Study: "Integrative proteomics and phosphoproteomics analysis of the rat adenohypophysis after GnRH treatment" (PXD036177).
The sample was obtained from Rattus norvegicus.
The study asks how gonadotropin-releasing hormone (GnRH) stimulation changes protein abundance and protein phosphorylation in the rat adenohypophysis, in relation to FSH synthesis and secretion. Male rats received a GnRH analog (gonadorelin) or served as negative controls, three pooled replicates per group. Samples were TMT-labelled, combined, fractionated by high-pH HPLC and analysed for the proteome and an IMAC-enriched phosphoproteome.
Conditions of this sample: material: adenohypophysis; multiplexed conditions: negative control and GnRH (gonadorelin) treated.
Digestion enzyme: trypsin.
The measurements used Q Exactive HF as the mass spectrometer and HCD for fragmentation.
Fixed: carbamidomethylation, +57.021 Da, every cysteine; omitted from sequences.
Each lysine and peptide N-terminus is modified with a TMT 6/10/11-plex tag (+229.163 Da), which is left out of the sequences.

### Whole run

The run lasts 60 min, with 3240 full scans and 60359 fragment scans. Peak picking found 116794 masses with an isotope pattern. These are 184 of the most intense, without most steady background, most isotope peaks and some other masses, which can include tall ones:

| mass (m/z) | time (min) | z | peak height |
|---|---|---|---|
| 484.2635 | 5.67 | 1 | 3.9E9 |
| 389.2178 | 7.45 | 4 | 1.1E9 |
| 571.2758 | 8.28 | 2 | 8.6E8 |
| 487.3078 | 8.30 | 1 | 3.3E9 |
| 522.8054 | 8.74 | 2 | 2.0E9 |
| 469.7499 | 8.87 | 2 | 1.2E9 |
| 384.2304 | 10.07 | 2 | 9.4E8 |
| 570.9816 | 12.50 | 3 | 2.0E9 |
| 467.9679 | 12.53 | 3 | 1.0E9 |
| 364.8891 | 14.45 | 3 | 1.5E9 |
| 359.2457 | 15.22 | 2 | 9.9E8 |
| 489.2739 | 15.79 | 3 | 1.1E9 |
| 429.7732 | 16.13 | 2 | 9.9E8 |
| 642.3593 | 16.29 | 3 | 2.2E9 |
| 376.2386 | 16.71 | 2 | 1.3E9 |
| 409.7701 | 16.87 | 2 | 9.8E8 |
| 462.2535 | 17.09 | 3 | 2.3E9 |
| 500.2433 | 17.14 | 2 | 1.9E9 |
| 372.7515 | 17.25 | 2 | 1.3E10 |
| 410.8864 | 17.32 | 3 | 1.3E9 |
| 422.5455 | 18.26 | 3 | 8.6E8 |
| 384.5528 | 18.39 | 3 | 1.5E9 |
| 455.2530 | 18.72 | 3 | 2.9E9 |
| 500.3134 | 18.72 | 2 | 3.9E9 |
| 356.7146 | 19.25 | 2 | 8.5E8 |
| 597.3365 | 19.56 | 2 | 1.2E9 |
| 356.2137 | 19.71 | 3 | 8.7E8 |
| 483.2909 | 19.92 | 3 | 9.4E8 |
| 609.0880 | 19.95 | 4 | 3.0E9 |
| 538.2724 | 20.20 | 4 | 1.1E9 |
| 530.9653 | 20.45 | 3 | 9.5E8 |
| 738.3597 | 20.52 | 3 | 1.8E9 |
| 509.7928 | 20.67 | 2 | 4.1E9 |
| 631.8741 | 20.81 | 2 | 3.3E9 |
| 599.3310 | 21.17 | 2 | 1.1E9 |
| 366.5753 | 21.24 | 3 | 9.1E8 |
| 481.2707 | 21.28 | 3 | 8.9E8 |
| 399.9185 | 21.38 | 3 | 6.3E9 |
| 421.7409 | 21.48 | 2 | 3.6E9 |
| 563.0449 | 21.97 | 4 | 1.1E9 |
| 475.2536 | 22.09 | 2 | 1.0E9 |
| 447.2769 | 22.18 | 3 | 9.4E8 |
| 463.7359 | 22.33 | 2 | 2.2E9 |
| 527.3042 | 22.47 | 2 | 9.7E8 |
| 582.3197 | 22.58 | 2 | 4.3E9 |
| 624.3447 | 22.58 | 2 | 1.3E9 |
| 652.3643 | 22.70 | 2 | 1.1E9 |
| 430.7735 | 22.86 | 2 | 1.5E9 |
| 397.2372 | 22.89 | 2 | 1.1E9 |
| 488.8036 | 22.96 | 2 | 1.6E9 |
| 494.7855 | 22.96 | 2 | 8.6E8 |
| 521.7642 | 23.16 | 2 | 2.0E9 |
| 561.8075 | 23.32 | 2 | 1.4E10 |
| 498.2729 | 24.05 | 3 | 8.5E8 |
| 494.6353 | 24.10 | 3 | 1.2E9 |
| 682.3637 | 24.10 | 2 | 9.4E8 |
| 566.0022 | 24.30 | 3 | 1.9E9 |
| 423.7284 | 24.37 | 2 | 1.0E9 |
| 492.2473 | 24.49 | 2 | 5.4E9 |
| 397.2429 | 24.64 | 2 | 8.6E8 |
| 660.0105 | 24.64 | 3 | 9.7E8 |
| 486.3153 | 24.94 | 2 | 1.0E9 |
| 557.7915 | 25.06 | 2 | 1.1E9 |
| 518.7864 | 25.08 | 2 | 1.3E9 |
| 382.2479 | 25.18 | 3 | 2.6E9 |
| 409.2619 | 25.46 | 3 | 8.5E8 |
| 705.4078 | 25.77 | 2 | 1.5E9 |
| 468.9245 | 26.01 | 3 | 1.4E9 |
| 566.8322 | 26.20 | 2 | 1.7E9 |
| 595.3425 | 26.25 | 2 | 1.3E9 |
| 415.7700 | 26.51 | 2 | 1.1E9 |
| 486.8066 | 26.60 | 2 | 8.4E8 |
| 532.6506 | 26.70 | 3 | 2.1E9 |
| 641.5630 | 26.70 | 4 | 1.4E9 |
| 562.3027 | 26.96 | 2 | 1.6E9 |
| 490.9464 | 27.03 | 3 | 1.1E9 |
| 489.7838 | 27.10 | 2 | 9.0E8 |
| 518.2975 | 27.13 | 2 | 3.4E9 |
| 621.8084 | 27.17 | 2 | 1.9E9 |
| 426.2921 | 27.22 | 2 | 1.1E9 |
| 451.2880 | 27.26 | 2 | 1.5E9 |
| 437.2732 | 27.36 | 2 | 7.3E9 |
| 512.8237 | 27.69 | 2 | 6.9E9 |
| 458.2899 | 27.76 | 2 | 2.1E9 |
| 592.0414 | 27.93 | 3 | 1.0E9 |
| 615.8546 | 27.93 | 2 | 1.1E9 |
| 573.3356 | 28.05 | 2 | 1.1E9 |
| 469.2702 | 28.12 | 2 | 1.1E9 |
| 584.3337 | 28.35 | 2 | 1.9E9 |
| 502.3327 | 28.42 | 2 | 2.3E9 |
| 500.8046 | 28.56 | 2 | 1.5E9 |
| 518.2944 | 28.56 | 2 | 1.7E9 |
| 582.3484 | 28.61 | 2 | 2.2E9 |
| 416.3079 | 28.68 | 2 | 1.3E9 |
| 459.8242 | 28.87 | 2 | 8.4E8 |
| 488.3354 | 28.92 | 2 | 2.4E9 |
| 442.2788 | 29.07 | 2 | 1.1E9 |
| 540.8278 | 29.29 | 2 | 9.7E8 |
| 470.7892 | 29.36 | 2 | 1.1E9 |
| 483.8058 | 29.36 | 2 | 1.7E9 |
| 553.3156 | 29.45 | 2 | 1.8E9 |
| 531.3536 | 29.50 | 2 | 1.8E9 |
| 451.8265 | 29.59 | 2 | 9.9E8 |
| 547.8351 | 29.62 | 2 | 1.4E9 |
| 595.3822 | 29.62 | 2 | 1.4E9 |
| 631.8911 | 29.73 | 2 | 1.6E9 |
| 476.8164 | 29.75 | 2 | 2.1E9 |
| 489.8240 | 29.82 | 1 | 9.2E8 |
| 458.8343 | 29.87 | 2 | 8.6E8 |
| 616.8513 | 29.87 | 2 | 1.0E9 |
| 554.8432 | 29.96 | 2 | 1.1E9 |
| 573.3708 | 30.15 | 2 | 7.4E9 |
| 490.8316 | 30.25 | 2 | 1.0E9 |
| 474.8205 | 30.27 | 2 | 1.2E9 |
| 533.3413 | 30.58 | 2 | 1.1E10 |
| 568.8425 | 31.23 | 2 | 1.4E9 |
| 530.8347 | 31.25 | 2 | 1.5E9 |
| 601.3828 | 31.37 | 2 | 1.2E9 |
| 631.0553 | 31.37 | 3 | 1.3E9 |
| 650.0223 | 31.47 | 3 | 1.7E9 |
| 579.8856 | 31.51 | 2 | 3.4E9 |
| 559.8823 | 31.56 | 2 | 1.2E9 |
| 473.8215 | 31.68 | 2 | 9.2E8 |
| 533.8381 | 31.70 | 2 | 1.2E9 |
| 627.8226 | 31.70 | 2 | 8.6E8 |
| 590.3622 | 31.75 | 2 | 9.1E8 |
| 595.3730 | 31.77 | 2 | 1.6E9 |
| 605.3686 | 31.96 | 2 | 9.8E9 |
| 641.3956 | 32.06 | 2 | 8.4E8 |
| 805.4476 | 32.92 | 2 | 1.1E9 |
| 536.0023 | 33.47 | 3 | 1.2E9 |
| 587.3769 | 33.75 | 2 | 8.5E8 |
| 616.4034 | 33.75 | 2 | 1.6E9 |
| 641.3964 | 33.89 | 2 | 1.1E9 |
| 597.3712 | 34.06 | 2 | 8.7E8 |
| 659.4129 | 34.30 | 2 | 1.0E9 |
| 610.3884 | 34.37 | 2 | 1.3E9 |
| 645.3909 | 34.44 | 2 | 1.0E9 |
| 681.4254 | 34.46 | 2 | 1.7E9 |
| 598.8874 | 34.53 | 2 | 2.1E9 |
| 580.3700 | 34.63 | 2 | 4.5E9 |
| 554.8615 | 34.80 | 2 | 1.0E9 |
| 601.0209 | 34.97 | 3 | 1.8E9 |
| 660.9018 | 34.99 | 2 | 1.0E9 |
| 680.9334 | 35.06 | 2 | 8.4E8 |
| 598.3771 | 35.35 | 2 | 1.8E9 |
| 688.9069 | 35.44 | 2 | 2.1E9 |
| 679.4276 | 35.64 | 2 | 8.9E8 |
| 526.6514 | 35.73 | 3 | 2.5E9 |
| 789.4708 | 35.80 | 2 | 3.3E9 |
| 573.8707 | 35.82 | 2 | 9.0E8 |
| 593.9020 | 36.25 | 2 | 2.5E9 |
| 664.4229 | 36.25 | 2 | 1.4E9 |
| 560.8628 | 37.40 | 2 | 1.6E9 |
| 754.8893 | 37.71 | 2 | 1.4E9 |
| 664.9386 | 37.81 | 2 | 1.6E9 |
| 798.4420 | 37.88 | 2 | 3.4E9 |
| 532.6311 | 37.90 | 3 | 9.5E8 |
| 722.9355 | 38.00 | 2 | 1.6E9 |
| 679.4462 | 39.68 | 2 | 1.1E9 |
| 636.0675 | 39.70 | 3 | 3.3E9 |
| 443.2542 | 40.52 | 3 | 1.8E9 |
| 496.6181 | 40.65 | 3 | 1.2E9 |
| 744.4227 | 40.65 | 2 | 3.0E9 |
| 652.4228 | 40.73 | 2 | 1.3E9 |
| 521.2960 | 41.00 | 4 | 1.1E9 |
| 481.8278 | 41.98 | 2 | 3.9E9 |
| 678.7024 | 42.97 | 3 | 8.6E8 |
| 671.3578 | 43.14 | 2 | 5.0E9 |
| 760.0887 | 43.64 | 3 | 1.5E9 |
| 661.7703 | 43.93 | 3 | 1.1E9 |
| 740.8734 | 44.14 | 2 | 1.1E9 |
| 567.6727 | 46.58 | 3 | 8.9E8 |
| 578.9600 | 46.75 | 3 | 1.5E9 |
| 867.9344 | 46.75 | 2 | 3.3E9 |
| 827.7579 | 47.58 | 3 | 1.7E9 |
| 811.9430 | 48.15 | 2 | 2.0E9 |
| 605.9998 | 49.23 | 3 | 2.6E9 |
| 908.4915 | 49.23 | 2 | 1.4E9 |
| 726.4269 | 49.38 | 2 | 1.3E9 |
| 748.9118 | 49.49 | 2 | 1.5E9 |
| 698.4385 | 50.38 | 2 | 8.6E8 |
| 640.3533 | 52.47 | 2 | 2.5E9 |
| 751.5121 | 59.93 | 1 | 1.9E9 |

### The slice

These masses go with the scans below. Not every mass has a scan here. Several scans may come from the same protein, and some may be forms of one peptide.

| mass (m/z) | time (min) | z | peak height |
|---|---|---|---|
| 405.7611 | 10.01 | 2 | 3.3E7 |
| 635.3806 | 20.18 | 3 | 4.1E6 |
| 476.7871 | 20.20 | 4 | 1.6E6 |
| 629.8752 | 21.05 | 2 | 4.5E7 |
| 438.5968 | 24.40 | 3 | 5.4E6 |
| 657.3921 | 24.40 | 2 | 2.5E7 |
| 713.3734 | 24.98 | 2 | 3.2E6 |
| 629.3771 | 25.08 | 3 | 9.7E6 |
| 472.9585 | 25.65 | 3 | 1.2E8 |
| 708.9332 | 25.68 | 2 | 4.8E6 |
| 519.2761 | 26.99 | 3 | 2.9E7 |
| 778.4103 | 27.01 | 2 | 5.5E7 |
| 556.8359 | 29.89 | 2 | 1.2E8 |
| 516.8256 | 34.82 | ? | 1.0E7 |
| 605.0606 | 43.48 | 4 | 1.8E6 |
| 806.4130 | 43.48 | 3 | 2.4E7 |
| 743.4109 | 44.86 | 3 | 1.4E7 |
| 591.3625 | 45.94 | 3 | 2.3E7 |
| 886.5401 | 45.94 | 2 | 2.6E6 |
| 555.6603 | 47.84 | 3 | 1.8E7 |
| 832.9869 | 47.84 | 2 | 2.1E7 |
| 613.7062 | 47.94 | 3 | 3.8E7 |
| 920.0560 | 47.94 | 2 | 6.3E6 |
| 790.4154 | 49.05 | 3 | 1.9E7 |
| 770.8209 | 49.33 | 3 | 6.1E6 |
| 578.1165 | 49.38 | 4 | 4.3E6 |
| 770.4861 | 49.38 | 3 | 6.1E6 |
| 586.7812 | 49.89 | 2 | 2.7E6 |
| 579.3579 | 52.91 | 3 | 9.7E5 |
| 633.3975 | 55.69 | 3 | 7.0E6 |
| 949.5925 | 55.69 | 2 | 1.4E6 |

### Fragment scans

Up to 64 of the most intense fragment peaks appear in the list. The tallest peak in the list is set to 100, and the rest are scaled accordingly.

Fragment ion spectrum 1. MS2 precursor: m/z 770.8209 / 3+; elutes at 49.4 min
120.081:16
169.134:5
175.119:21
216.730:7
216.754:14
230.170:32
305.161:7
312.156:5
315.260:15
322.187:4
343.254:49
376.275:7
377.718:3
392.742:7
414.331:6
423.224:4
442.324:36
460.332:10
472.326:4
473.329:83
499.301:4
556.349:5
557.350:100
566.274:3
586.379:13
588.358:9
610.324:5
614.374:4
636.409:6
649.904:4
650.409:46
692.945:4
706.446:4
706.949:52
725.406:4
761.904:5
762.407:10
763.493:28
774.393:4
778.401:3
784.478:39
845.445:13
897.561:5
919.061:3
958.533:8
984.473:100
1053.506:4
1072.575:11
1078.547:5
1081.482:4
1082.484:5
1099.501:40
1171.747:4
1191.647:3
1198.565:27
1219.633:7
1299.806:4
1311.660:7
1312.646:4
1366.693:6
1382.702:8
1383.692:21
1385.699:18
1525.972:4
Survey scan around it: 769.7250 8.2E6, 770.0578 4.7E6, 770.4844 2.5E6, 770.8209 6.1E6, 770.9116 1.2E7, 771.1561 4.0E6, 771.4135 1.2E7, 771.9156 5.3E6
Peak annotations:
m/z 376.28: y1 +K
m/z 473.33: y2 +P
m/z 588.36: y3 +D
m/z 784.48: y5 +PV
m/z 392.74: y5++
m/z 897.56: y6 +L
m/z 343.25: b1 +L
m/z 1171.75: b6
m/z 586.38: b6++
m/z 1299.81: b7 +Q
m/z 650.41: b7++
m/z 706.95: b8++ +L
m/z 1525.97: b9 +L
m/z 763.49: b9++
m/z 919.06: b12++ +PVD
m/z 315.26: a1
m/z 312.16: int(PVD)
m/z 230.17: tag ion
Plausible peptides: {"LKETLQQLLPVDPK via the M+1 peak": "99%"}

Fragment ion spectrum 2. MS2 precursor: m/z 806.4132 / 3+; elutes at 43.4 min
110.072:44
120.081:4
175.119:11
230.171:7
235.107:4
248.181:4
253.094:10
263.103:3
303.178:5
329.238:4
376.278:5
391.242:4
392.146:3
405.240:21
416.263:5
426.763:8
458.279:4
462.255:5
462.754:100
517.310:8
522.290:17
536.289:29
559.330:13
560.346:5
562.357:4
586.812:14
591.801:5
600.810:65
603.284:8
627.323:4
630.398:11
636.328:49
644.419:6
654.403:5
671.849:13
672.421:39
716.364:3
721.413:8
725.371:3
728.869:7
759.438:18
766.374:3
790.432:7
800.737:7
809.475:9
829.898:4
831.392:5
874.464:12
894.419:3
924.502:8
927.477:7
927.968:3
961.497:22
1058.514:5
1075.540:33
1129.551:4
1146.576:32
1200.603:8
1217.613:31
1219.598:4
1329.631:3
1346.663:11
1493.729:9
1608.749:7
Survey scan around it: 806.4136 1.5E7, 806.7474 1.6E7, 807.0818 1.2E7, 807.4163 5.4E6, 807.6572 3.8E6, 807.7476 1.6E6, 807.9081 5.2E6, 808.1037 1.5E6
Peak annotations:
m/z 175.12: y1 +R
m/z 303.18: y2 +Q
m/z 416.26: y3 +L
m/z 517.31: y4 +T
m/z 630.40: y5 +L
m/z 759.44: y6 +E
m/z 874.46: y7 +D
m/z 961.50: y8 +S
m/z 1075.54: y9 +N
m/z 1146.58: y10 +A
m/z 1217.61: y11 +A
m/z 1346.66: y12 +E
m/z 1493.73: y13 +F
m/z 1608.75: y14 +D
m/z 329.24: b1 +V
m/z 458.28: b2 +E
m/z 559.33: b3 +T
m/z 672.42: b4 +L
m/z 809.48: b5 +H
m/z 405.24: b5++
m/z 924.50: b6 +D
m/z 462.75: b6++
m/z 536.29: b7++ +F
m/z 1200.60: b8 +E
m/z 600.81: b8++
m/z 636.33: b9++ +A
m/z 671.85: b10++ +A
m/z 728.87: b11++ +N
m/z 829.90: b13++ +SD
m/z 894.42: b14++ +E
m/z 1058.51: y9-NH3
m/z 1129.55: y10-NH3
m/z 1329.63: y12-NH3
m/z 654.40: b4-H2O
m/z 591.80: b8-H2O++
m/z 627.32: b9-H2O++
m/z 644.42: a4
m/z 800.74: p-NH3+++
m/z 235.11: int(DF-CO)
m/z 253.09: int(HD)
m/z 263.10: int(DF)
m/z 392.15: int(DFE)
m/z 110.07: immonium H
m/z 120.08: immonium F
m/z 230.17: tag ion
Plausible peptides: {"VETLHDFEAANSDELTLQR": "99%"}

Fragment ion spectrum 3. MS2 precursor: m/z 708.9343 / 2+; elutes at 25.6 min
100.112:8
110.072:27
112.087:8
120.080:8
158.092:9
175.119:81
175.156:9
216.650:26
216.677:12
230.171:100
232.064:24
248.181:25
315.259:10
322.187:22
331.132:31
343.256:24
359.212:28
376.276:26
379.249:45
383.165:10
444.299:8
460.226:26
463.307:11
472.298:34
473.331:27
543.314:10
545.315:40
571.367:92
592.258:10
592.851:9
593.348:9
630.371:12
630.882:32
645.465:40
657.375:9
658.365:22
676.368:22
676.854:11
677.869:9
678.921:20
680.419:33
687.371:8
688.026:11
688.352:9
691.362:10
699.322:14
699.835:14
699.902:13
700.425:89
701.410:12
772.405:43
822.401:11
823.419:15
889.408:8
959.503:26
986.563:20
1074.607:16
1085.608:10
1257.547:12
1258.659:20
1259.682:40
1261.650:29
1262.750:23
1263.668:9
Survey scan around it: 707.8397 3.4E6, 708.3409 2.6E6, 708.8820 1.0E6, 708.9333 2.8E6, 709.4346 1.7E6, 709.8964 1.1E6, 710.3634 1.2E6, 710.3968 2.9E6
Peak annotations:
m/z 175.12: y1 +R
m/z 645.47: y3 +IK
m/z 1074.61: y7
m/z 343.26: b1 +L
m/z 657.38: b4 +NAE
m/z 772.41: b5 +D
m/z 158.09: y1-NH3
m/z 315.26: a1
m/z 700.43: p-NH3++
m/z 112.09: immonium R-NH3
m/z 230.17: tag ion
Plausible peptides: {"LNAEDIKR": "95%"}

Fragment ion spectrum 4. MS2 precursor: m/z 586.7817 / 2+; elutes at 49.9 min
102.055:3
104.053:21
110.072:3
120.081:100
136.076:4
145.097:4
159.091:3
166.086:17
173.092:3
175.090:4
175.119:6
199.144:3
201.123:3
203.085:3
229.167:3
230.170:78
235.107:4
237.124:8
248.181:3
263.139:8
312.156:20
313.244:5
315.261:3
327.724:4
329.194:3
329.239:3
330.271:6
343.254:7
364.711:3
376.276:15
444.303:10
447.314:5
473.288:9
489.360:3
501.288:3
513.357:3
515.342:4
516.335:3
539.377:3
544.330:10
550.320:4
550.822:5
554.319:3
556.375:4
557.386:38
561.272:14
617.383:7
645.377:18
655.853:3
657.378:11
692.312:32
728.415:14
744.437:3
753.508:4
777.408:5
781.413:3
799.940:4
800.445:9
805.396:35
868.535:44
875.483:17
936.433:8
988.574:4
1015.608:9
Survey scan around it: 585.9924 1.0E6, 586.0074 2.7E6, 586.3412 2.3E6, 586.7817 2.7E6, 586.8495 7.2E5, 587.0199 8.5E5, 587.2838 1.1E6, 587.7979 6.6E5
Peak annotations:
m/z 166.09: y1 +F
m/z 237.12: y2 +A
m/z 561.27: b3 +ESD
m/z 692.31: b4 +M
m/z 805.40: b5 +I
m/z 936.43: b6 +M
m/z 102.06: immonium E
m/z 104.05: immonium M
m/z 120.08: immonium F
m/z 230.17: tag ion
Plausible peptides: {"ESDMIMAF": "95%"}

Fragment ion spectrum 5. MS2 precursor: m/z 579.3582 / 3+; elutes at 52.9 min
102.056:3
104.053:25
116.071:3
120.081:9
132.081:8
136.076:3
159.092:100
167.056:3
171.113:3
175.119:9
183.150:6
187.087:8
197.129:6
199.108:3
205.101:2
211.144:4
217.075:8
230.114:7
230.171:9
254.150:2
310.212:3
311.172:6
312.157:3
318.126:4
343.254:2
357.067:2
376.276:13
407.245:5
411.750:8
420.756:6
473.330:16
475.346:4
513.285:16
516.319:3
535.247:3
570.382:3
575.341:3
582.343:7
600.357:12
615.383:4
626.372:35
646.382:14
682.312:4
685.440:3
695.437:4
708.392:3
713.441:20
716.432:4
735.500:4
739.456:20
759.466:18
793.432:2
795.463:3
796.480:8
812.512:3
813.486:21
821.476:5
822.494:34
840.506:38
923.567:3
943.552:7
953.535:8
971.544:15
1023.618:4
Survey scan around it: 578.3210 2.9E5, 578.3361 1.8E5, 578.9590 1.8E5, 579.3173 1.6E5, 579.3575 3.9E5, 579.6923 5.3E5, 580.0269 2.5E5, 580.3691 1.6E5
Peak annotations:
m/z 175.12: y1 +R
m/z 516.32: y4 +LLD
m/z 615.38: y5 +V
m/z 716.43: y6 +T
m/z 813.49: y7 +P
m/z 407.25: y7++
m/z 1023.62: y9 +PL
m/z 600.36: b4
m/z 713.44: b5 +L
m/z 582.34: b4-H2O
m/z 695.44: b5-H2O
m/z 230.17: tag ion
Plausible peptides: {"PSVSLPLPTVLLDR": "99%"}

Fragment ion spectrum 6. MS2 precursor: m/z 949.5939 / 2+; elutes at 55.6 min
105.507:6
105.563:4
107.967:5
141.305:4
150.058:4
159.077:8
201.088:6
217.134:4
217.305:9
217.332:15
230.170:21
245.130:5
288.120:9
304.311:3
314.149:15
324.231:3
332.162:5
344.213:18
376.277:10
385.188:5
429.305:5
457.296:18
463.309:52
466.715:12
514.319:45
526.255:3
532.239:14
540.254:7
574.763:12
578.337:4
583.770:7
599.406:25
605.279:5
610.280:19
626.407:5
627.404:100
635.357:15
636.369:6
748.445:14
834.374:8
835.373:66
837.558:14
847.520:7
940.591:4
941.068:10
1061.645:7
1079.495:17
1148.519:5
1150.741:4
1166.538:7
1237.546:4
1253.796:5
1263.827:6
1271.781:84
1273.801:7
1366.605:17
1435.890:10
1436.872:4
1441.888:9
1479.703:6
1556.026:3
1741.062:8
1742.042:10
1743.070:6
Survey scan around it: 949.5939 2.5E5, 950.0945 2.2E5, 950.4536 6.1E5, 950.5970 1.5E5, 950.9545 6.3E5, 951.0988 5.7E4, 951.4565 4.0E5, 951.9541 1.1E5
Peak annotations:
m/z 376.28: y1 +K
m/z 463.31: y2 +S
m/z 578.34: y3 +D
m/z 635.36: y4 +G
m/z 748.45: y5 +L
m/z 847.52: y6 +V
m/z 1061.65: y8 +LT
m/z 1271.78: y10 +PI
m/z 1441.89: y12 +GI
m/z 344.21: b1 +N
m/z 457.30: b2 +L
m/z 514.32: b3 +G
m/z 627.40: b4 +I
m/z 1150.74: b9
m/z 1263.83: b10 +L
m/z 1435.89: b12 +GD
m/z 429.31: a2
m/z 599.41: a4
m/z 940.59: p-H2O++
m/z 324.23: int(IPI)
m/z 230.17: tag ion
Plausible peptides: {"NLGIPILTVLGDSK": "99%"}

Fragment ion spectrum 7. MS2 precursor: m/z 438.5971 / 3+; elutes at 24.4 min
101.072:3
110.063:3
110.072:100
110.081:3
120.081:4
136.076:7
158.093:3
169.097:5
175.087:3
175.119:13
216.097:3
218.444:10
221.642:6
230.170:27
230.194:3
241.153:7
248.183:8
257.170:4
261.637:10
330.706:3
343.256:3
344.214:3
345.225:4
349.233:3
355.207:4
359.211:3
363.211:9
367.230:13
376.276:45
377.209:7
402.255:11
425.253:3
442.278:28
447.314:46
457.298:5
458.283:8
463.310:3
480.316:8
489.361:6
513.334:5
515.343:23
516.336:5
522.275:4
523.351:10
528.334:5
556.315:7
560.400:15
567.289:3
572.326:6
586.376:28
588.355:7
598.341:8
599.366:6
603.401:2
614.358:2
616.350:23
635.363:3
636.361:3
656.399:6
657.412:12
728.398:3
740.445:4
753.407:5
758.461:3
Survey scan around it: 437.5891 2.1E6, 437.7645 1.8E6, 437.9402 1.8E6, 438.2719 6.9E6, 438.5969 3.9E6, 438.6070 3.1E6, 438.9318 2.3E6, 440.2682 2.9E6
Peak annotations:
m/z 175.12: y1 +R
m/z 345.23: y3 +AV
m/z 442.28: y4 +P
m/z 221.64: y4++
m/z 556.32: y5 +N
m/z 402.26: b2 +TA
m/z 515.34: b3 +L
m/z 586.38: b4 +A
m/z 657.41: b5 +A
m/z 758.46: b6 +T
m/z 158.09: y1-NH3
m/z 425.25: y4-NH3
m/z 740.45: b6-H2O
m/z 230.17: tag ion
Plausible peptides: {"TALAATNPAVR": "99%"}

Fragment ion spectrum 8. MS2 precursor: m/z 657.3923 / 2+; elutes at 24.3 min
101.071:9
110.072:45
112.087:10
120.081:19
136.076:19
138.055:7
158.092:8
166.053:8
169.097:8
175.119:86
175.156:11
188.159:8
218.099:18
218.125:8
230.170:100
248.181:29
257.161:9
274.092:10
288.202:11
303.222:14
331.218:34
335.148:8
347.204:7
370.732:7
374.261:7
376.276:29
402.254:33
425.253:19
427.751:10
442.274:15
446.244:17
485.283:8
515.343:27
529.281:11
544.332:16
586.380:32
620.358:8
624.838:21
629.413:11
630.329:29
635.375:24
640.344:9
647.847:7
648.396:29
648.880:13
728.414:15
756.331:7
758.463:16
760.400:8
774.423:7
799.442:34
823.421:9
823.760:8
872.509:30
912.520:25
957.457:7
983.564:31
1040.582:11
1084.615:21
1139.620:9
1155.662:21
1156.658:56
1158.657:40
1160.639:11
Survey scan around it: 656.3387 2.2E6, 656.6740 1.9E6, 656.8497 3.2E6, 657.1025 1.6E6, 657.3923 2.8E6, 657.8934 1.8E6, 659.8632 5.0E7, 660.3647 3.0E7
The same neutral mass as scan 7, in a different charge state and at about the same time. Recurring here: that scan's b2, b3, b4, b6, y1 and y4.
Peak annotations:
m/z 175.12: y1 +R
m/z 442.27: y4 +PAV
m/z 728.41: y7 +ATN
m/z 799.44: y8 +A
m/z 912.52: y9 +L
m/z 983.56: y10 +A
m/z 331.22: b1 +T
m/z 402.25: b2 +A
m/z 515.34: b3 +L
m/z 586.38: b4 +A
m/z 758.46: b6 +AT
m/z 872.51: b7 +N
m/z 1040.58: b9 +PA
m/z 158.09: y1-NH3
m/z 257.16: y2-NH3
m/z 425.25: y4-NH3
m/z 640.34: y6-NH3
m/z 303.22: a1
m/z 374.26: a2
m/z 648.40: p-H2O++
m/z 648.88: p-NH3++
m/z 169.10: int(PA)
m/z 112.09: immonium R-NH3
m/z 230.17: tag ion
Plausible peptides: {"TALAATNPAVR": "99%"}

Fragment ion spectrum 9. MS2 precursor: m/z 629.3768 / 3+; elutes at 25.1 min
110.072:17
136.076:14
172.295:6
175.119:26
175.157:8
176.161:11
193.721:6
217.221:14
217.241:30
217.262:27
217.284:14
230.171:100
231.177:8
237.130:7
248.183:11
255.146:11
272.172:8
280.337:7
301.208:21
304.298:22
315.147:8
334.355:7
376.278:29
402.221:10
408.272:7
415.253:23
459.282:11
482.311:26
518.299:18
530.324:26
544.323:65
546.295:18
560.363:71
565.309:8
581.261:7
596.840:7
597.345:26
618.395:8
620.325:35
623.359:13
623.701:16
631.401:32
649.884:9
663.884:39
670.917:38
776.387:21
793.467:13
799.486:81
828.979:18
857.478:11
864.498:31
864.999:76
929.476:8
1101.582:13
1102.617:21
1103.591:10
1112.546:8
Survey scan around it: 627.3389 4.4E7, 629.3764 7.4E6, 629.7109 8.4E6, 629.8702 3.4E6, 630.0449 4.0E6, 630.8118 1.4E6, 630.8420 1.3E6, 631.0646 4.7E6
Peak annotations:
m/z 376.28: y1 +K
m/z 560.36: y3 +PS
m/z 631.40: y4 +A
m/z 799.49: y6 +PA
m/z 670.92: y9++ +PSK
m/z 793.47: y11++ +NM
m/z 301.21: b1 +A
m/z 415.25: b2 +N
m/z 546.30: b3 +M
m/z 544.32: b6++ +PSK
m/z 663.88: b9++ +PAA
m/z 272.17: y3-NH3++
m/z 518.30: a3
m/z 623.70: p-NH3+++
m/z 230.17: tag ion
m/z 231.18: tag ion iso1
Plausible peptides: {"ANMPSKPAAPSK": "99%"}

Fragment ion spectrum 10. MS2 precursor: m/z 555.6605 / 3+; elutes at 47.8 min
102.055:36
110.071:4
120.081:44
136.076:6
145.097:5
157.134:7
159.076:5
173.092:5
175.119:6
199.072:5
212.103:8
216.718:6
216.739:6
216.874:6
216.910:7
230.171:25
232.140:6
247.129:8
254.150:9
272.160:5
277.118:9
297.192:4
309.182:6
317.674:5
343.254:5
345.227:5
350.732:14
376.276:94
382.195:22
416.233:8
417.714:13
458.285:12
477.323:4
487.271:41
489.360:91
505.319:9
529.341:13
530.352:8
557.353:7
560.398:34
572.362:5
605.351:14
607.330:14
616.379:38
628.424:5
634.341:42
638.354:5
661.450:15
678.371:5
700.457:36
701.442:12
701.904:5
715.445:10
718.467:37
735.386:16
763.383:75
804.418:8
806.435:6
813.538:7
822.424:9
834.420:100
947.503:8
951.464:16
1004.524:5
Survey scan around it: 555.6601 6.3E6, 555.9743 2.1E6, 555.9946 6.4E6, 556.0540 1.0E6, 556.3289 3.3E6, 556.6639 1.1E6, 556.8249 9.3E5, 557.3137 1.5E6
Peak annotations:
m/z 376.28: y1 +K
m/z 489.36: y2 +L
m/z 560.40: y3 +A
m/z 661.45: y4 +T
m/z 718.47: y5 +G
m/z 416.23: b2 +DA
m/z 487.27: b3 +A
m/z 634.34: b4 +F
m/z 763.38: b5 +E
m/z 834.42: b6 +A
m/z 947.50: b7 +L
m/z 1004.52: b8 +G
m/z 700.46: y5-H2O
m/z 701.44: y5-NH3
m/z 350.73: y5-H2O++
m/z 813.54: y6-H2O
m/z 735.39: a5
m/z 145.10: int(TA-CO)
m/z 159.08: int(GT)
m/z 173.09: int(TA)
m/z 254.15: int(LGT-H2O)
m/z 272.16: int(LGT)
m/z 277.12: int(FE)
m/z 102.06: immonium E
m/z 120.08: immonium F
m/z 230.17: tag ion
Plausible peptides: {"DAAFEALGTALK": "99%"}

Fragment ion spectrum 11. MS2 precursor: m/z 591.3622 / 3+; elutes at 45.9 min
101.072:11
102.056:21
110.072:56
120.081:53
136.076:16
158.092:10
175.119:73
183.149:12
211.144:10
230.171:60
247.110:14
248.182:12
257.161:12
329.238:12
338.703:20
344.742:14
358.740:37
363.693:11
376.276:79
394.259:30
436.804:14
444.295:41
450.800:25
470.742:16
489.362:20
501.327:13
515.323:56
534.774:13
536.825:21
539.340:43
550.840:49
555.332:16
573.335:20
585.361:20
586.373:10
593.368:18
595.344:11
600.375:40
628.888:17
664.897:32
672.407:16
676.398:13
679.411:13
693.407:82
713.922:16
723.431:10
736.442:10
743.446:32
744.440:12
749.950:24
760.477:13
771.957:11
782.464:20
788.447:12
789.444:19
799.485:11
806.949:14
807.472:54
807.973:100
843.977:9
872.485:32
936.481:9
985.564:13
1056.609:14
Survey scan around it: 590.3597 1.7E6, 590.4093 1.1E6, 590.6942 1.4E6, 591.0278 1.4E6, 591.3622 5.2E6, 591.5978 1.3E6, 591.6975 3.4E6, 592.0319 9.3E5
Peak annotations:
m/z 175.12: y1 +R
m/z 444.30: y4 +GLV
m/z 573.34: y5 +E
m/z 672.41: y6 +V
m/z 743.45: y7 +A
m/z 872.49: y8 +E
m/z 985.56: y9 +L
m/z 1056.61: y10 +A
m/z 358.74: b2++ +KE
m/z 394.26: b3++ +A
m/z 450.80: b4++ +L
m/z 515.32: b5++ +E
m/z 550.84: b6++ +A
m/z 600.38: b7++ +V
m/z 664.90: b8++ +E
m/z 693.41: b9++ +G
m/z 749.95: b10++ +L
m/z 799.49: b11++ +V
m/z 158.09: y1-NH3
m/z 257.16: y2-NH3
m/z 555.33: y5-H2O
m/z 585.36: p-H2O+++
m/z 102.06: immonium E
m/z 230.17: tag ion
Plausible peptides: {"KEALEAVEGLVR": "99%"}

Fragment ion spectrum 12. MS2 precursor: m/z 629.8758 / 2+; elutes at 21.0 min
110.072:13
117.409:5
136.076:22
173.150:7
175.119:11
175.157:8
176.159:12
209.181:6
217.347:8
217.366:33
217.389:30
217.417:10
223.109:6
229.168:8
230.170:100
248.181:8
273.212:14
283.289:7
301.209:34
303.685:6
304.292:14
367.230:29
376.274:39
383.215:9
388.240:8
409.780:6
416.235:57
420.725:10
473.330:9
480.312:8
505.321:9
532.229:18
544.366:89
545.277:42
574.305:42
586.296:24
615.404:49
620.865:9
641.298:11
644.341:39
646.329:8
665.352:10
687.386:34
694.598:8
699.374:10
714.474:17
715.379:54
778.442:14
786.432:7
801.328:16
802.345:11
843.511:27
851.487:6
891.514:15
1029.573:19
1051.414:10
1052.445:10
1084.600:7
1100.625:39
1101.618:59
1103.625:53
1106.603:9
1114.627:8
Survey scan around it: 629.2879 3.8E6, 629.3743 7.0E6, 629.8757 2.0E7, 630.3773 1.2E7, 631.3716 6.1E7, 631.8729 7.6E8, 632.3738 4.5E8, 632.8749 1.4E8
Peak annotations:
m/z 376.27: y1 +K
m/z 544.37: y3 +PA
m/z 615.40: y4 +A
m/z 714.47: y5 +V
m/z 843.51: y6 +E
m/z 301.21: b1 +A
m/z 416.24: b2 +D
m/z 545.28: b3 +E
m/z 644.34: b4 +V
m/z 715.38: b5 +A
m/z 273.21: a1
m/z 388.24: a2
m/z 620.87: p-H2O++
m/z 230.17: tag ion
Plausible peptides: {"ADEVAPAK": "99%"}
Further peaks fit a co-eluting peptide: ASADLM(+15.99)SYCEEHAR, charge 3, m/z 628.95; its peaks: y1 175.12, y3 383.22, b4 574.31, y5 641.30, b5 687.39, y6 801.33

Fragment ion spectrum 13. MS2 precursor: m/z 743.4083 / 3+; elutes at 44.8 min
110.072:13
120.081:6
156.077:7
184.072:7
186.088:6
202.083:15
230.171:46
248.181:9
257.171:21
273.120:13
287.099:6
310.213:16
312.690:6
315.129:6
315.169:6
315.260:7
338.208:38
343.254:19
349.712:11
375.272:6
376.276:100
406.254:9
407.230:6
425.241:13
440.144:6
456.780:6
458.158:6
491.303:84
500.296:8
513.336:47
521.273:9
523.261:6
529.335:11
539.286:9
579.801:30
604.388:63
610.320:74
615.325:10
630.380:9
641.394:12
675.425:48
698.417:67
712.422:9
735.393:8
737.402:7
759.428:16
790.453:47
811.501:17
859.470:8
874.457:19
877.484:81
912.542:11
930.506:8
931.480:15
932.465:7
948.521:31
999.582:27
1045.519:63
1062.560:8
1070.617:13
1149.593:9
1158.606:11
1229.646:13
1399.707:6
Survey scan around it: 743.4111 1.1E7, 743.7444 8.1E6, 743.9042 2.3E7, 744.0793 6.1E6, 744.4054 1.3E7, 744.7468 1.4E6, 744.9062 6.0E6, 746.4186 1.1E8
Peak annotations:
m/z 376.28: y1 +K
m/z 513.34: y2 +H
m/z 257.17: y2++
m/z 641.39: y3 +Q
m/z 698.42: y4 +G
m/z 349.71: y4++
m/z 811.50: y5 +L
m/z 406.25: y5++
m/z 912.54: y6 +T
m/z 456.78: y6++
m/z 999.58: y7 +S
m/z 500.30: y7++
m/z 1070.62: y8 +A
m/z 735.39: y12++
m/z 343.25: b1 +I
m/z 529.34: b2 +W
m/z 630.38: b3 +T
m/z 759.43: b4 +E
m/z 874.46: b5 +D
m/z 931.48: b6 +G
m/z 1045.52: b7 +N
m/z 1158.61: b8 +L
m/z 1229.65: b9 +A
m/z 312.69: y3-NH3++
m/z 1399.71: b11-H2O
m/z 315.26: a1
m/z 737.40: p-H2O+++
m/z 186.09: int(GQ)
m/z 287.10: int(DGN)
m/z 110.07: immonium H
m/z 230.17: tag ion
Plausible peptides: {"IWTEDGNLASTLGQHK": "99%"}

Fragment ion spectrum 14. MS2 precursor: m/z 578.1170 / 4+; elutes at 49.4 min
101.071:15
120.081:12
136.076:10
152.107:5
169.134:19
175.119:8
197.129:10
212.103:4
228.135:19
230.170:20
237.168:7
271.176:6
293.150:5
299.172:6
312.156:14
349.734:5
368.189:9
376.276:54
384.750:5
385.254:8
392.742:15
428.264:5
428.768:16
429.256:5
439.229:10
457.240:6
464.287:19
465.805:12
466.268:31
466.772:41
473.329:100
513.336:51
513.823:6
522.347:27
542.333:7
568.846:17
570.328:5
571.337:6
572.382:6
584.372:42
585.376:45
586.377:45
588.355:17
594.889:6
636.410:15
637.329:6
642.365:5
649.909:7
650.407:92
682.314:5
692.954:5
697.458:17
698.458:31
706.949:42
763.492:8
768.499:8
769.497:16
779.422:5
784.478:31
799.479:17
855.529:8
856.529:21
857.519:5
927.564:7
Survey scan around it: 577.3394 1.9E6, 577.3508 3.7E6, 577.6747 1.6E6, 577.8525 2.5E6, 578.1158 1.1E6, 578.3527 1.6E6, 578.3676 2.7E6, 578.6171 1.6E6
Peak annotations:
m/z 376.28: y1 +K
m/z 473.33: y2 +P
m/z 237.17: y2++
m/z 588.36: y3 +D
m/z 784.48: y5 +PV
m/z 392.74: y5++
m/z 465.81: b4++
m/z 522.35: b5++ +L
m/z 586.38: b6++ +Q
m/z 650.41: b7++ +Q
m/z 706.95: b8++ +L
m/z 763.49: b9++ +L
m/z 169.13: int(PV-CO)
m/z 197.13: int(PV)
m/z 312.16: int(PVD)
m/z 101.07: immonium Q
m/z 230.17: tag ion
Plausible peptides: {"LKETLQQLLPVDPK": "99%"}

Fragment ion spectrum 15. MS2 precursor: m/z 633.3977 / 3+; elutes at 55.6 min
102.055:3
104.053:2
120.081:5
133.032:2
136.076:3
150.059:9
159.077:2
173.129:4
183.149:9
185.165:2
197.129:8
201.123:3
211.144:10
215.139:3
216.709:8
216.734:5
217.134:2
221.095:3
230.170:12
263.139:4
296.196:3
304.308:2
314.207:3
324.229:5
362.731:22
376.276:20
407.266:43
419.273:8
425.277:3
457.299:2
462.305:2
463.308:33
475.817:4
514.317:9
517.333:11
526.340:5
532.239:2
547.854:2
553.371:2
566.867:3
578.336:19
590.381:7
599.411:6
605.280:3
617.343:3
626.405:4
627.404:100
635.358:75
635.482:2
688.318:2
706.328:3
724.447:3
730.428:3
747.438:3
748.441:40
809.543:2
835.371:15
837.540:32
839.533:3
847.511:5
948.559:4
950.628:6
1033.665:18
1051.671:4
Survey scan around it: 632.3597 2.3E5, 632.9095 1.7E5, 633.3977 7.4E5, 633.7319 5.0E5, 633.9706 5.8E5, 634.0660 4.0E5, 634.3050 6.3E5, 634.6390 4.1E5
The same neutral mass as scan 6, at another charge and at about the same time. Shared peaks include that scan's b3, b4, y1, y2, y3, y4, y5 and y6.
Peak annotations:
m/z 376.28: y1 +K
m/z 463.31: y2 +S
m/z 578.34: y3 +D
m/z 635.36: y4 +G
m/z 748.44: y5 +L
m/z 847.51: y6 +V
m/z 948.56: y7 +T
m/z 457.30: b2 +NL
m/z 514.32: b3 +G
m/z 627.40: b4 +I
m/z 837.54: b6 +PI
m/z 950.63: b7 +L
m/z 1051.67: b8 +T
m/z 617.34: y4-H2O
m/z 730.43: y5-H2O
m/z 1033.67: b8-H2O
m/z 599.41: a4
m/z 809.54: a6
m/z 173.13: int(TV-CO)
m/z 183.15: int(IP-CO)
m/z 197.13: int(LT-H2O)
m/z 201.12: int(TV)
m/z 211.14: int(IP)
m/z 215.14: int(LT)
m/z 296.20: int(LTV-H2O)
m/z 314.21: int(LTV)
m/z 324.23: int(IPI)
m/z 425.28: int(PILT)
m/z 230.17: tag ion
Plausible peptides: {"NLGIPILTVLGDSK": "99%"}

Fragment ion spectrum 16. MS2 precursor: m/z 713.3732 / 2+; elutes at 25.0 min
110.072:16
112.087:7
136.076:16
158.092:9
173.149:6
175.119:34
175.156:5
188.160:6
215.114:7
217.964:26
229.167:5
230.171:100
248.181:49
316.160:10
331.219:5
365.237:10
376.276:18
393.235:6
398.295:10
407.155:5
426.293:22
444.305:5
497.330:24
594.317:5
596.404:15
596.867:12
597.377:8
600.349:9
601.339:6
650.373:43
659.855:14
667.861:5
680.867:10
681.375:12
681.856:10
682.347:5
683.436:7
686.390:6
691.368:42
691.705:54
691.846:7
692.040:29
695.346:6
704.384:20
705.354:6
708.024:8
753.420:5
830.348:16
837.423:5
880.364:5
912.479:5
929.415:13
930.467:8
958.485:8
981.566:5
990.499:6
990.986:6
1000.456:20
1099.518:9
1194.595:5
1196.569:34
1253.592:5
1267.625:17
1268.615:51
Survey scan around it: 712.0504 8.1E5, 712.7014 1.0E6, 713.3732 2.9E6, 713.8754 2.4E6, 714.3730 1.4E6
Peak annotations:
m/z 175.12: y1 +R
m/z 830.35: y7
m/z 929.42: y8 +V
m/z 1000.46: y9 +A
m/z 1099.52: y10 +V
m/z 426.29: b2 +PV
m/z 497.33: b3 +A
m/z 596.40: b4 +V
m/z 683.44: b5 +S
m/z 1194.60: b9
m/z 158.09: y1-NH3
m/z 215.11: y2-NH3
m/z 316.16: y3-NH3
m/z 912.48: b7-H2O
m/z 398.30: a2
m/z 112.09: immonium R-NH3
m/z 136.08: immonium Y
m/z 230.17: tag ion
Plausible peptides: {"PVAVSCSYTGR": "99%"}

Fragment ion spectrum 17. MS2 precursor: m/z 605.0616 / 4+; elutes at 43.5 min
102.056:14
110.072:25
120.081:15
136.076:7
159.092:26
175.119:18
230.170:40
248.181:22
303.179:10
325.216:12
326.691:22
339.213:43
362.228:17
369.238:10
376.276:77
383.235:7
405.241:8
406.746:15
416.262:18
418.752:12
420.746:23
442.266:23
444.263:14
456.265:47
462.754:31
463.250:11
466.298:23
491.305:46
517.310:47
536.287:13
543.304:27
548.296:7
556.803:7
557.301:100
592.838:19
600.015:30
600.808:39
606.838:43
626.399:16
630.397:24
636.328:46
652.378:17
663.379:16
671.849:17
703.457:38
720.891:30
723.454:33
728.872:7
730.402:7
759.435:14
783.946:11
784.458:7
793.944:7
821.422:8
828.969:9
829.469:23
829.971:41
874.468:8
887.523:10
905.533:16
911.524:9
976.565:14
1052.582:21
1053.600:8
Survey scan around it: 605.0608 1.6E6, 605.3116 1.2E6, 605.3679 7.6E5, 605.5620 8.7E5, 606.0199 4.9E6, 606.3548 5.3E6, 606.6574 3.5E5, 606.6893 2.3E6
Same neutral mass as scan 2, in a different charge state and at about the same time. Recurring here: scan 2's b11++, y1, y2, y3, y4, y5, y6 and y7.
Peak annotations:
m/z 175.12: y1 +R
m/z 303.18: y2 +Q
m/z 416.26: y3 +L
m/z 517.31: y4 +T
m/z 630.40: y5 +L
m/z 759.44: y6 +E
m/z 874.47: y7 +D
m/z 405.24: b5++
m/z 462.75: b6++ +D
m/z 536.29: b7++ +F
m/z 600.81: b8++ +E
m/z 636.33: b9++ +A
m/z 671.85: b10++ +A
m/z 728.87: b11++ +N
m/z 102.06: immonium E
m/z 110.07: immonium H
m/z 120.08: immonium F
m/z 230.17: tag ion
Plausible peptides: {"VETLHDFEAANSDELTLQR": "99%"}

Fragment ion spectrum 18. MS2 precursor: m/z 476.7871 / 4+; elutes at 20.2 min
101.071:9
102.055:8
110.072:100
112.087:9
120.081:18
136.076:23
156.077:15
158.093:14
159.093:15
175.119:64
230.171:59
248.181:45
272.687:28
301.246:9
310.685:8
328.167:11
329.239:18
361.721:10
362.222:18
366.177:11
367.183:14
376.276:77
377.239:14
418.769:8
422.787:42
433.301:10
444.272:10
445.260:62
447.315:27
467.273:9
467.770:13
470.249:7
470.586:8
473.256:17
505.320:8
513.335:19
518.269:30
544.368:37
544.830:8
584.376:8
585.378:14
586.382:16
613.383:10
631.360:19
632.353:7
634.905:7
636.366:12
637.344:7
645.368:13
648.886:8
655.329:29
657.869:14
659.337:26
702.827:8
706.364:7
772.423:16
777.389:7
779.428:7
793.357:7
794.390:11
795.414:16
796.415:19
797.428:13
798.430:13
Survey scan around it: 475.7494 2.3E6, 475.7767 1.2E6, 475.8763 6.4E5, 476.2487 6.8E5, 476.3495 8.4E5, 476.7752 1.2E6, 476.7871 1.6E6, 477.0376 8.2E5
Peak annotations:
m/z 376.28: y1 +K
m/z 447.32: y2 +A
m/z 544.37: y3 +P
m/z 272.69: y3++
m/z 422.79: b4++
m/z 544.83: b6++ +PM(+15.99)
m/z 645.37: b9++ +GGS
m/z 473.26: y8-H2O++
m/z 636.37: b9-H2O++
m/z 230.17: tag ion
Plausible peptides: {"AVSKPM(+15.99)GGSAPAK": "98%"}

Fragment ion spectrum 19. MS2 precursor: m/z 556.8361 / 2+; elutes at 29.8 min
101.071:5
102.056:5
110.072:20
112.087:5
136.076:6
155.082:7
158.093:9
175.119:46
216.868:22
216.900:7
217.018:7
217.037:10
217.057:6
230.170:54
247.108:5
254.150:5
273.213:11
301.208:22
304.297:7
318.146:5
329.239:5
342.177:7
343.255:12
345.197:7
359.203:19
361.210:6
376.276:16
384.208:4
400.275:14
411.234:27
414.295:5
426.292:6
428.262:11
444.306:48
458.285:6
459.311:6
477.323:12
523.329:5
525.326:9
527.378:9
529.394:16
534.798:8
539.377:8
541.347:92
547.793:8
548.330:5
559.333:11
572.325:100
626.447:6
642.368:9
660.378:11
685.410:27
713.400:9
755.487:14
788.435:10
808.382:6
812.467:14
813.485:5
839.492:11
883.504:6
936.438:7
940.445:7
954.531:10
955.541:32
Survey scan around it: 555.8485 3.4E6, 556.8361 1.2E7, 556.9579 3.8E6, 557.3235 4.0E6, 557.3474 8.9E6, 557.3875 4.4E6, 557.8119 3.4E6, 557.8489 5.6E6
Peak annotations:
m/z 175.12: y1 +R
m/z 428.26: y4 +GPV
m/z 541.35: y5 +I
m/z 713.40: y7 +DG
m/z 812.47: y8 +V
m/z 301.21: b1 +A
m/z 400.28: b2 +V
m/z 572.33: b4 +DG
m/z 685.41: b5 +I
m/z 839.49: b7 +GP
m/z 158.09: y1-NH3
m/z 411.23: y4-NH3
m/z 273.21: a1
m/z 548.33: p-NH3++
m/z 155.08: int(GP)
m/z 254.15: int(GPV)
m/z 112.09: immonium R-NH3
m/z 230.17: tag ion
Plausible peptides: {"AVDGIGPVR": "55%", "AVDGGIPVR": "15%", "AVGDGIPVR": "5%", "another sequence or form": "25%"}
The peaks leave doubt about the order of one residue pair.

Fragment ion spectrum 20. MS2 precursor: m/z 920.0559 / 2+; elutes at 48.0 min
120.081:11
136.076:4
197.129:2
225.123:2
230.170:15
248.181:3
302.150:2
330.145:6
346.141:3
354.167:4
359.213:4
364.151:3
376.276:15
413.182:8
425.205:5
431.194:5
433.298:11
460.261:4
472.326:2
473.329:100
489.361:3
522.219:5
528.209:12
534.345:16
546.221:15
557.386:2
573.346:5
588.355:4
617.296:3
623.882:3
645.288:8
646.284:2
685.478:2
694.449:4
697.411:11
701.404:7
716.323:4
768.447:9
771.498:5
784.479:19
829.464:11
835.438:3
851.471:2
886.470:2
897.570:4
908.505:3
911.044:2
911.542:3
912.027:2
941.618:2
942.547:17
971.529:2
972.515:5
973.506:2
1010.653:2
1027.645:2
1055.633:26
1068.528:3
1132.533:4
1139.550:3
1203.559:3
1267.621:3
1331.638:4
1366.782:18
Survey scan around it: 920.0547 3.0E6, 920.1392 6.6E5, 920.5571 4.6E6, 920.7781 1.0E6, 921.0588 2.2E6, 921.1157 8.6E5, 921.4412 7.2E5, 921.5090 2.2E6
Relative to scan 14, this peptide measures about 470.34 Da lighter. The peaks in common include that scan's y1, y2, y3 and y5.
Peak annotations:
m/z 376.28: y1 +K
m/z 473.33: y2 +P
m/z 588.36: y3 +D
m/z 784.48: y5 +PV
m/z 897.57: y6 +L
m/z 1010.65: y7 +L
m/z 359.21: b1 +E
m/z 460.26: b2 +T
m/z 573.35: b3 +L
m/z 701.40: b4 +Q
m/z 829.46: b5 +Q
m/z 942.55: b6 +L
m/z 1055.63: b7 +L
m/z 1366.78: b10 +PVD
m/z 911.04: p-H2O++
m/z 911.54: p-NH3++
m/z 197.13: int(PV)
m/z 230.17: tag ion
Plausible peptides: {"ETLQQLLPVDPK": "99%"}

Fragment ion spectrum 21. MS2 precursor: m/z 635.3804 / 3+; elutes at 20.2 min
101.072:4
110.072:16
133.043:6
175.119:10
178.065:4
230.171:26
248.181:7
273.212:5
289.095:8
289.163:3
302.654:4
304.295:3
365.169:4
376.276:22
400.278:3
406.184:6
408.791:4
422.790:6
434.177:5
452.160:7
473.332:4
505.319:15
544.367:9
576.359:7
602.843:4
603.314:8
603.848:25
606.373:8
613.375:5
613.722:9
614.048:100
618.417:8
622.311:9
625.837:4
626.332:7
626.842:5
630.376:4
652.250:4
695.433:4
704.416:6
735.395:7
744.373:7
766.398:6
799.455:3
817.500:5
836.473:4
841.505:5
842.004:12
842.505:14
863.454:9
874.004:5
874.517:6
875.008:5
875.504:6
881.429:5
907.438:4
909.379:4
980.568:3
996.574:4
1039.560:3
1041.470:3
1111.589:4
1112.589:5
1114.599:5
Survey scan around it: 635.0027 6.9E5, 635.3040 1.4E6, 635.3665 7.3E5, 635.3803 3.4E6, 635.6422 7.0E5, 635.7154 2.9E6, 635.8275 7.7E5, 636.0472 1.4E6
Same neutral mass as scan 18, at another charge and at about the same time. The peaks in common include that scan's b4++, y1 and y3.
Peak annotations:
m/z 376.28: y1 +K
m/z 544.37: y3 +PA
m/z 400.28: b2 +AV
m/z 422.79: b4++ +SK
m/z 799.46: y7-NH3
m/z 996.57: y9-CH4SO
m/z 273.21: a1
m/z 614.05: p-CH4SO+++
m/z 230.17: tag ion
Plausible peptides: {"AVSKPM(+15.99)GGSAPAK": "90%"}

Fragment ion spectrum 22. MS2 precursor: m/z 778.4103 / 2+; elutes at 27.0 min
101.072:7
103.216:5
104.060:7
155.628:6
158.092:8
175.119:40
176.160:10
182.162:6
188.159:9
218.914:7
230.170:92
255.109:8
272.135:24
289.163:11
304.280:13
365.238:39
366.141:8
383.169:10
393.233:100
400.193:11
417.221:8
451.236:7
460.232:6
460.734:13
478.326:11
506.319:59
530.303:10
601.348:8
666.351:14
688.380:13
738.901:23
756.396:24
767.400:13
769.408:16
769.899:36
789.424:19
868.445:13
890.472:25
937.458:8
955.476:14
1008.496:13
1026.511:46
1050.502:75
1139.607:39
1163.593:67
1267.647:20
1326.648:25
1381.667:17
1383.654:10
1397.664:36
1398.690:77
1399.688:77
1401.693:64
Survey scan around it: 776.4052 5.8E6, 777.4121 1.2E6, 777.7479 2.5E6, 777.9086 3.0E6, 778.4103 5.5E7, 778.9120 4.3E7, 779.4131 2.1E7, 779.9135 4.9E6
Peak annotations:
m/z 175.12: y1 +R
m/z 289.16: y2 +N
m/z 417.22: y3 +Q
m/z 530.30: y4 +I
m/z 601.35: y5 +A
m/z 688.38: y6 +S
m/z 789.42: y7 +T
m/z 890.47: y8 +T
m/z 1050.50: y9 +C
m/z 1163.59: y10 +I
m/z 393.23: b1 +Y
m/z 506.32: b2 +I
m/z 666.35: b3 +C
m/z 767.40: b4 +T
m/z 868.45: b5 +T
m/z 955.48: b6 +S
m/z 1026.51: b7 +A
m/z 1139.61: b8 +I
m/z 1267.65: b9 +Q
m/z 158.09: y1-NH3
m/z 272.14: y2-NH3
m/z 400.19: y3-NH3
m/z 937.46: b6-H2O
m/z 1008.50: b7-H2O
m/z 365.24: a1
m/z 478.33: a2
m/z 769.41: p-H2O++
m/z 769.90: p-NH3++
m/z 101.07: immonium Q
m/z 230.17: tag ion
Plausible peptides: {"YICTTSAIQNR": "99%"}

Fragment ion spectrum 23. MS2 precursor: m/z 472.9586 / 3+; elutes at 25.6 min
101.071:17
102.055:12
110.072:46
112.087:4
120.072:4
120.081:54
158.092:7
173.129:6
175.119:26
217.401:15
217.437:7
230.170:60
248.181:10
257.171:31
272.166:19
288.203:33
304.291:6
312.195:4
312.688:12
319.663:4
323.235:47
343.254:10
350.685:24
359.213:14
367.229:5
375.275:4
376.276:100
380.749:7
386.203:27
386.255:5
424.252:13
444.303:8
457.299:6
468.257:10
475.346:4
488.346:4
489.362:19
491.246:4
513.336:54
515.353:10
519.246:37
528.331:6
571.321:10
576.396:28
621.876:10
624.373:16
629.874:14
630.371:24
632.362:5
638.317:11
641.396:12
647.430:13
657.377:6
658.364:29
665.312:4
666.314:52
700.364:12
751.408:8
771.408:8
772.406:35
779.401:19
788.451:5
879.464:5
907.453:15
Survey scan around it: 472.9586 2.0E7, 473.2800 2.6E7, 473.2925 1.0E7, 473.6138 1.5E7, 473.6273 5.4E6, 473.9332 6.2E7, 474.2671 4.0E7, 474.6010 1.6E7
Same neutral mass as scan 3, at another charge and at about the same time. Shared peaks include that scan's b1, b4, b5 and y1.
Peak annotations:
m/z 175.12: y1 +R
m/z 323.24: y3++ +IK
m/z 380.75: y4++ +D
m/z 343.25: b1 +L
m/z 457.30: b2 +N
m/z 528.33: b3 +A
m/z 657.38: b4 +E
m/z 772.41: b5 +D
m/z 621.88: b7++ +IK
m/z 158.09: y1-NH3
m/z 515.35: y2-NH3
m/z 102.06: immonium E
m/z 112.09: immonium R-NH3
m/z 230.17: tag ion
Plausible peptides: {"LNAEDIKR": "90%"}

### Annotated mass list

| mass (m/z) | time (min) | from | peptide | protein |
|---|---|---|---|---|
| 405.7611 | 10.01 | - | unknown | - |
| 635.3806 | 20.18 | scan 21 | AVSKPM(+15.99)GGSAPAK | Ckap5 |
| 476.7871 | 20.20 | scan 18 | AVSKPM(+15.99)GGSAPAK | Ckap5 |
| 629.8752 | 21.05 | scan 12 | ADEVAPAK | Acly |
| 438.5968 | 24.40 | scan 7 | TALAATNPAVR | Ckap5 |
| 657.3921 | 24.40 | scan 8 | TALAATNPAVR | Ckap5 |
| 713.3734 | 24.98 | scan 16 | PVAVSCSYTGR | Dmxl2 |
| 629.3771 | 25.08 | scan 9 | ANMPSKPAAPSK | Ckap5 |
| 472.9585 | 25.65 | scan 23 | LNAEDIKR | Acly |
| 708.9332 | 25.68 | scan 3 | LNAEDIKR | Acly |
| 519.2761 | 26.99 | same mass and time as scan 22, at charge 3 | YICTTSAIQNR | Acly |
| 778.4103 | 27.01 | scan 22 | YICTTSAIQNR | Acly |
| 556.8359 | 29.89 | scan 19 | AVDGIGPVR (uncertain) | - |
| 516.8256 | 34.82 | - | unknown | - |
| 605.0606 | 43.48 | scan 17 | VETLHDFEAANSDELTLQR | Amph |
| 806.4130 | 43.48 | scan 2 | VETLHDFEAANSDELTLQR | Amph |
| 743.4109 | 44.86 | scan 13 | IWTEDGNLASTLGQHK | Tbl1x |
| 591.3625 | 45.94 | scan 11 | KEALEAVEGLVR | Ckap5 |
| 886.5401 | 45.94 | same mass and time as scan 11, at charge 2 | KEALEAVEGLVR | Ckap5 |
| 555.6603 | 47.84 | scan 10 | DAAFEALGTALK | Ckap5 |
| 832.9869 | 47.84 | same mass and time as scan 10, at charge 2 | DAAFEALGTALK | Ckap5 |
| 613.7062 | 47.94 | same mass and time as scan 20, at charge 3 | ETLQQLLPVDPK | Ttgn1 |
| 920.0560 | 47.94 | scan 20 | ETLQQLLPVDPK | Ttgn1 |
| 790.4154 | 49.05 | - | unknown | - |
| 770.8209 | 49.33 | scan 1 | LKETLQQLLPVDPK via the M+1 peak | Ttgn1 |
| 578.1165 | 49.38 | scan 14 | LKETLQQLLPVDPK | Ttgn1 |
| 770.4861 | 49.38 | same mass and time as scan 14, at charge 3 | LKETLQQLLPVDPK | Ttgn1 |
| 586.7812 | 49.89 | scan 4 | ESDMIMAF | Dmxl2 |
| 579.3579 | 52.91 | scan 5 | PSVSLPLPTVLLDR | Dmxl2 |
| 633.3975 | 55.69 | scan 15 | NLGIPILTVLGDSK | Ckap5 |
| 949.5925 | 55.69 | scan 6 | NLGIPILTVLGDSK | Ckap5 |

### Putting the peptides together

- Scans 1, 14 and 20: 2 peptides of Trans-Golgi network integral membrane protein TGN38 (Ttgn1, P19814). These scans cover residues 105-118 of its 357 residues.
- Scans 3, 12, 22 and 23: 3 peptides of ATP-citrate synthase (Acly, P16638). These scans cover residues 18-28, 160-167 and 460-467 of its 1100 residues.
- Scans 4, 5 and 16: 3 peptides of Dmx-like 2 (Dmxl2, F1M3W5). These scans cover residues 480-493, 1073-1083 and 2679-2686 of its 3056 residues.
- Scans 6, 7, 8, 9, 10, 11, 15, 18 and 21: 6 peptides of Cytoskeleton-associated protein 5 (Ckap5, A0A8I6ALB1). These scans cover residues 297-308, 457-468, 762-772, 941-954 and 1078-1102 of its 2040 residues.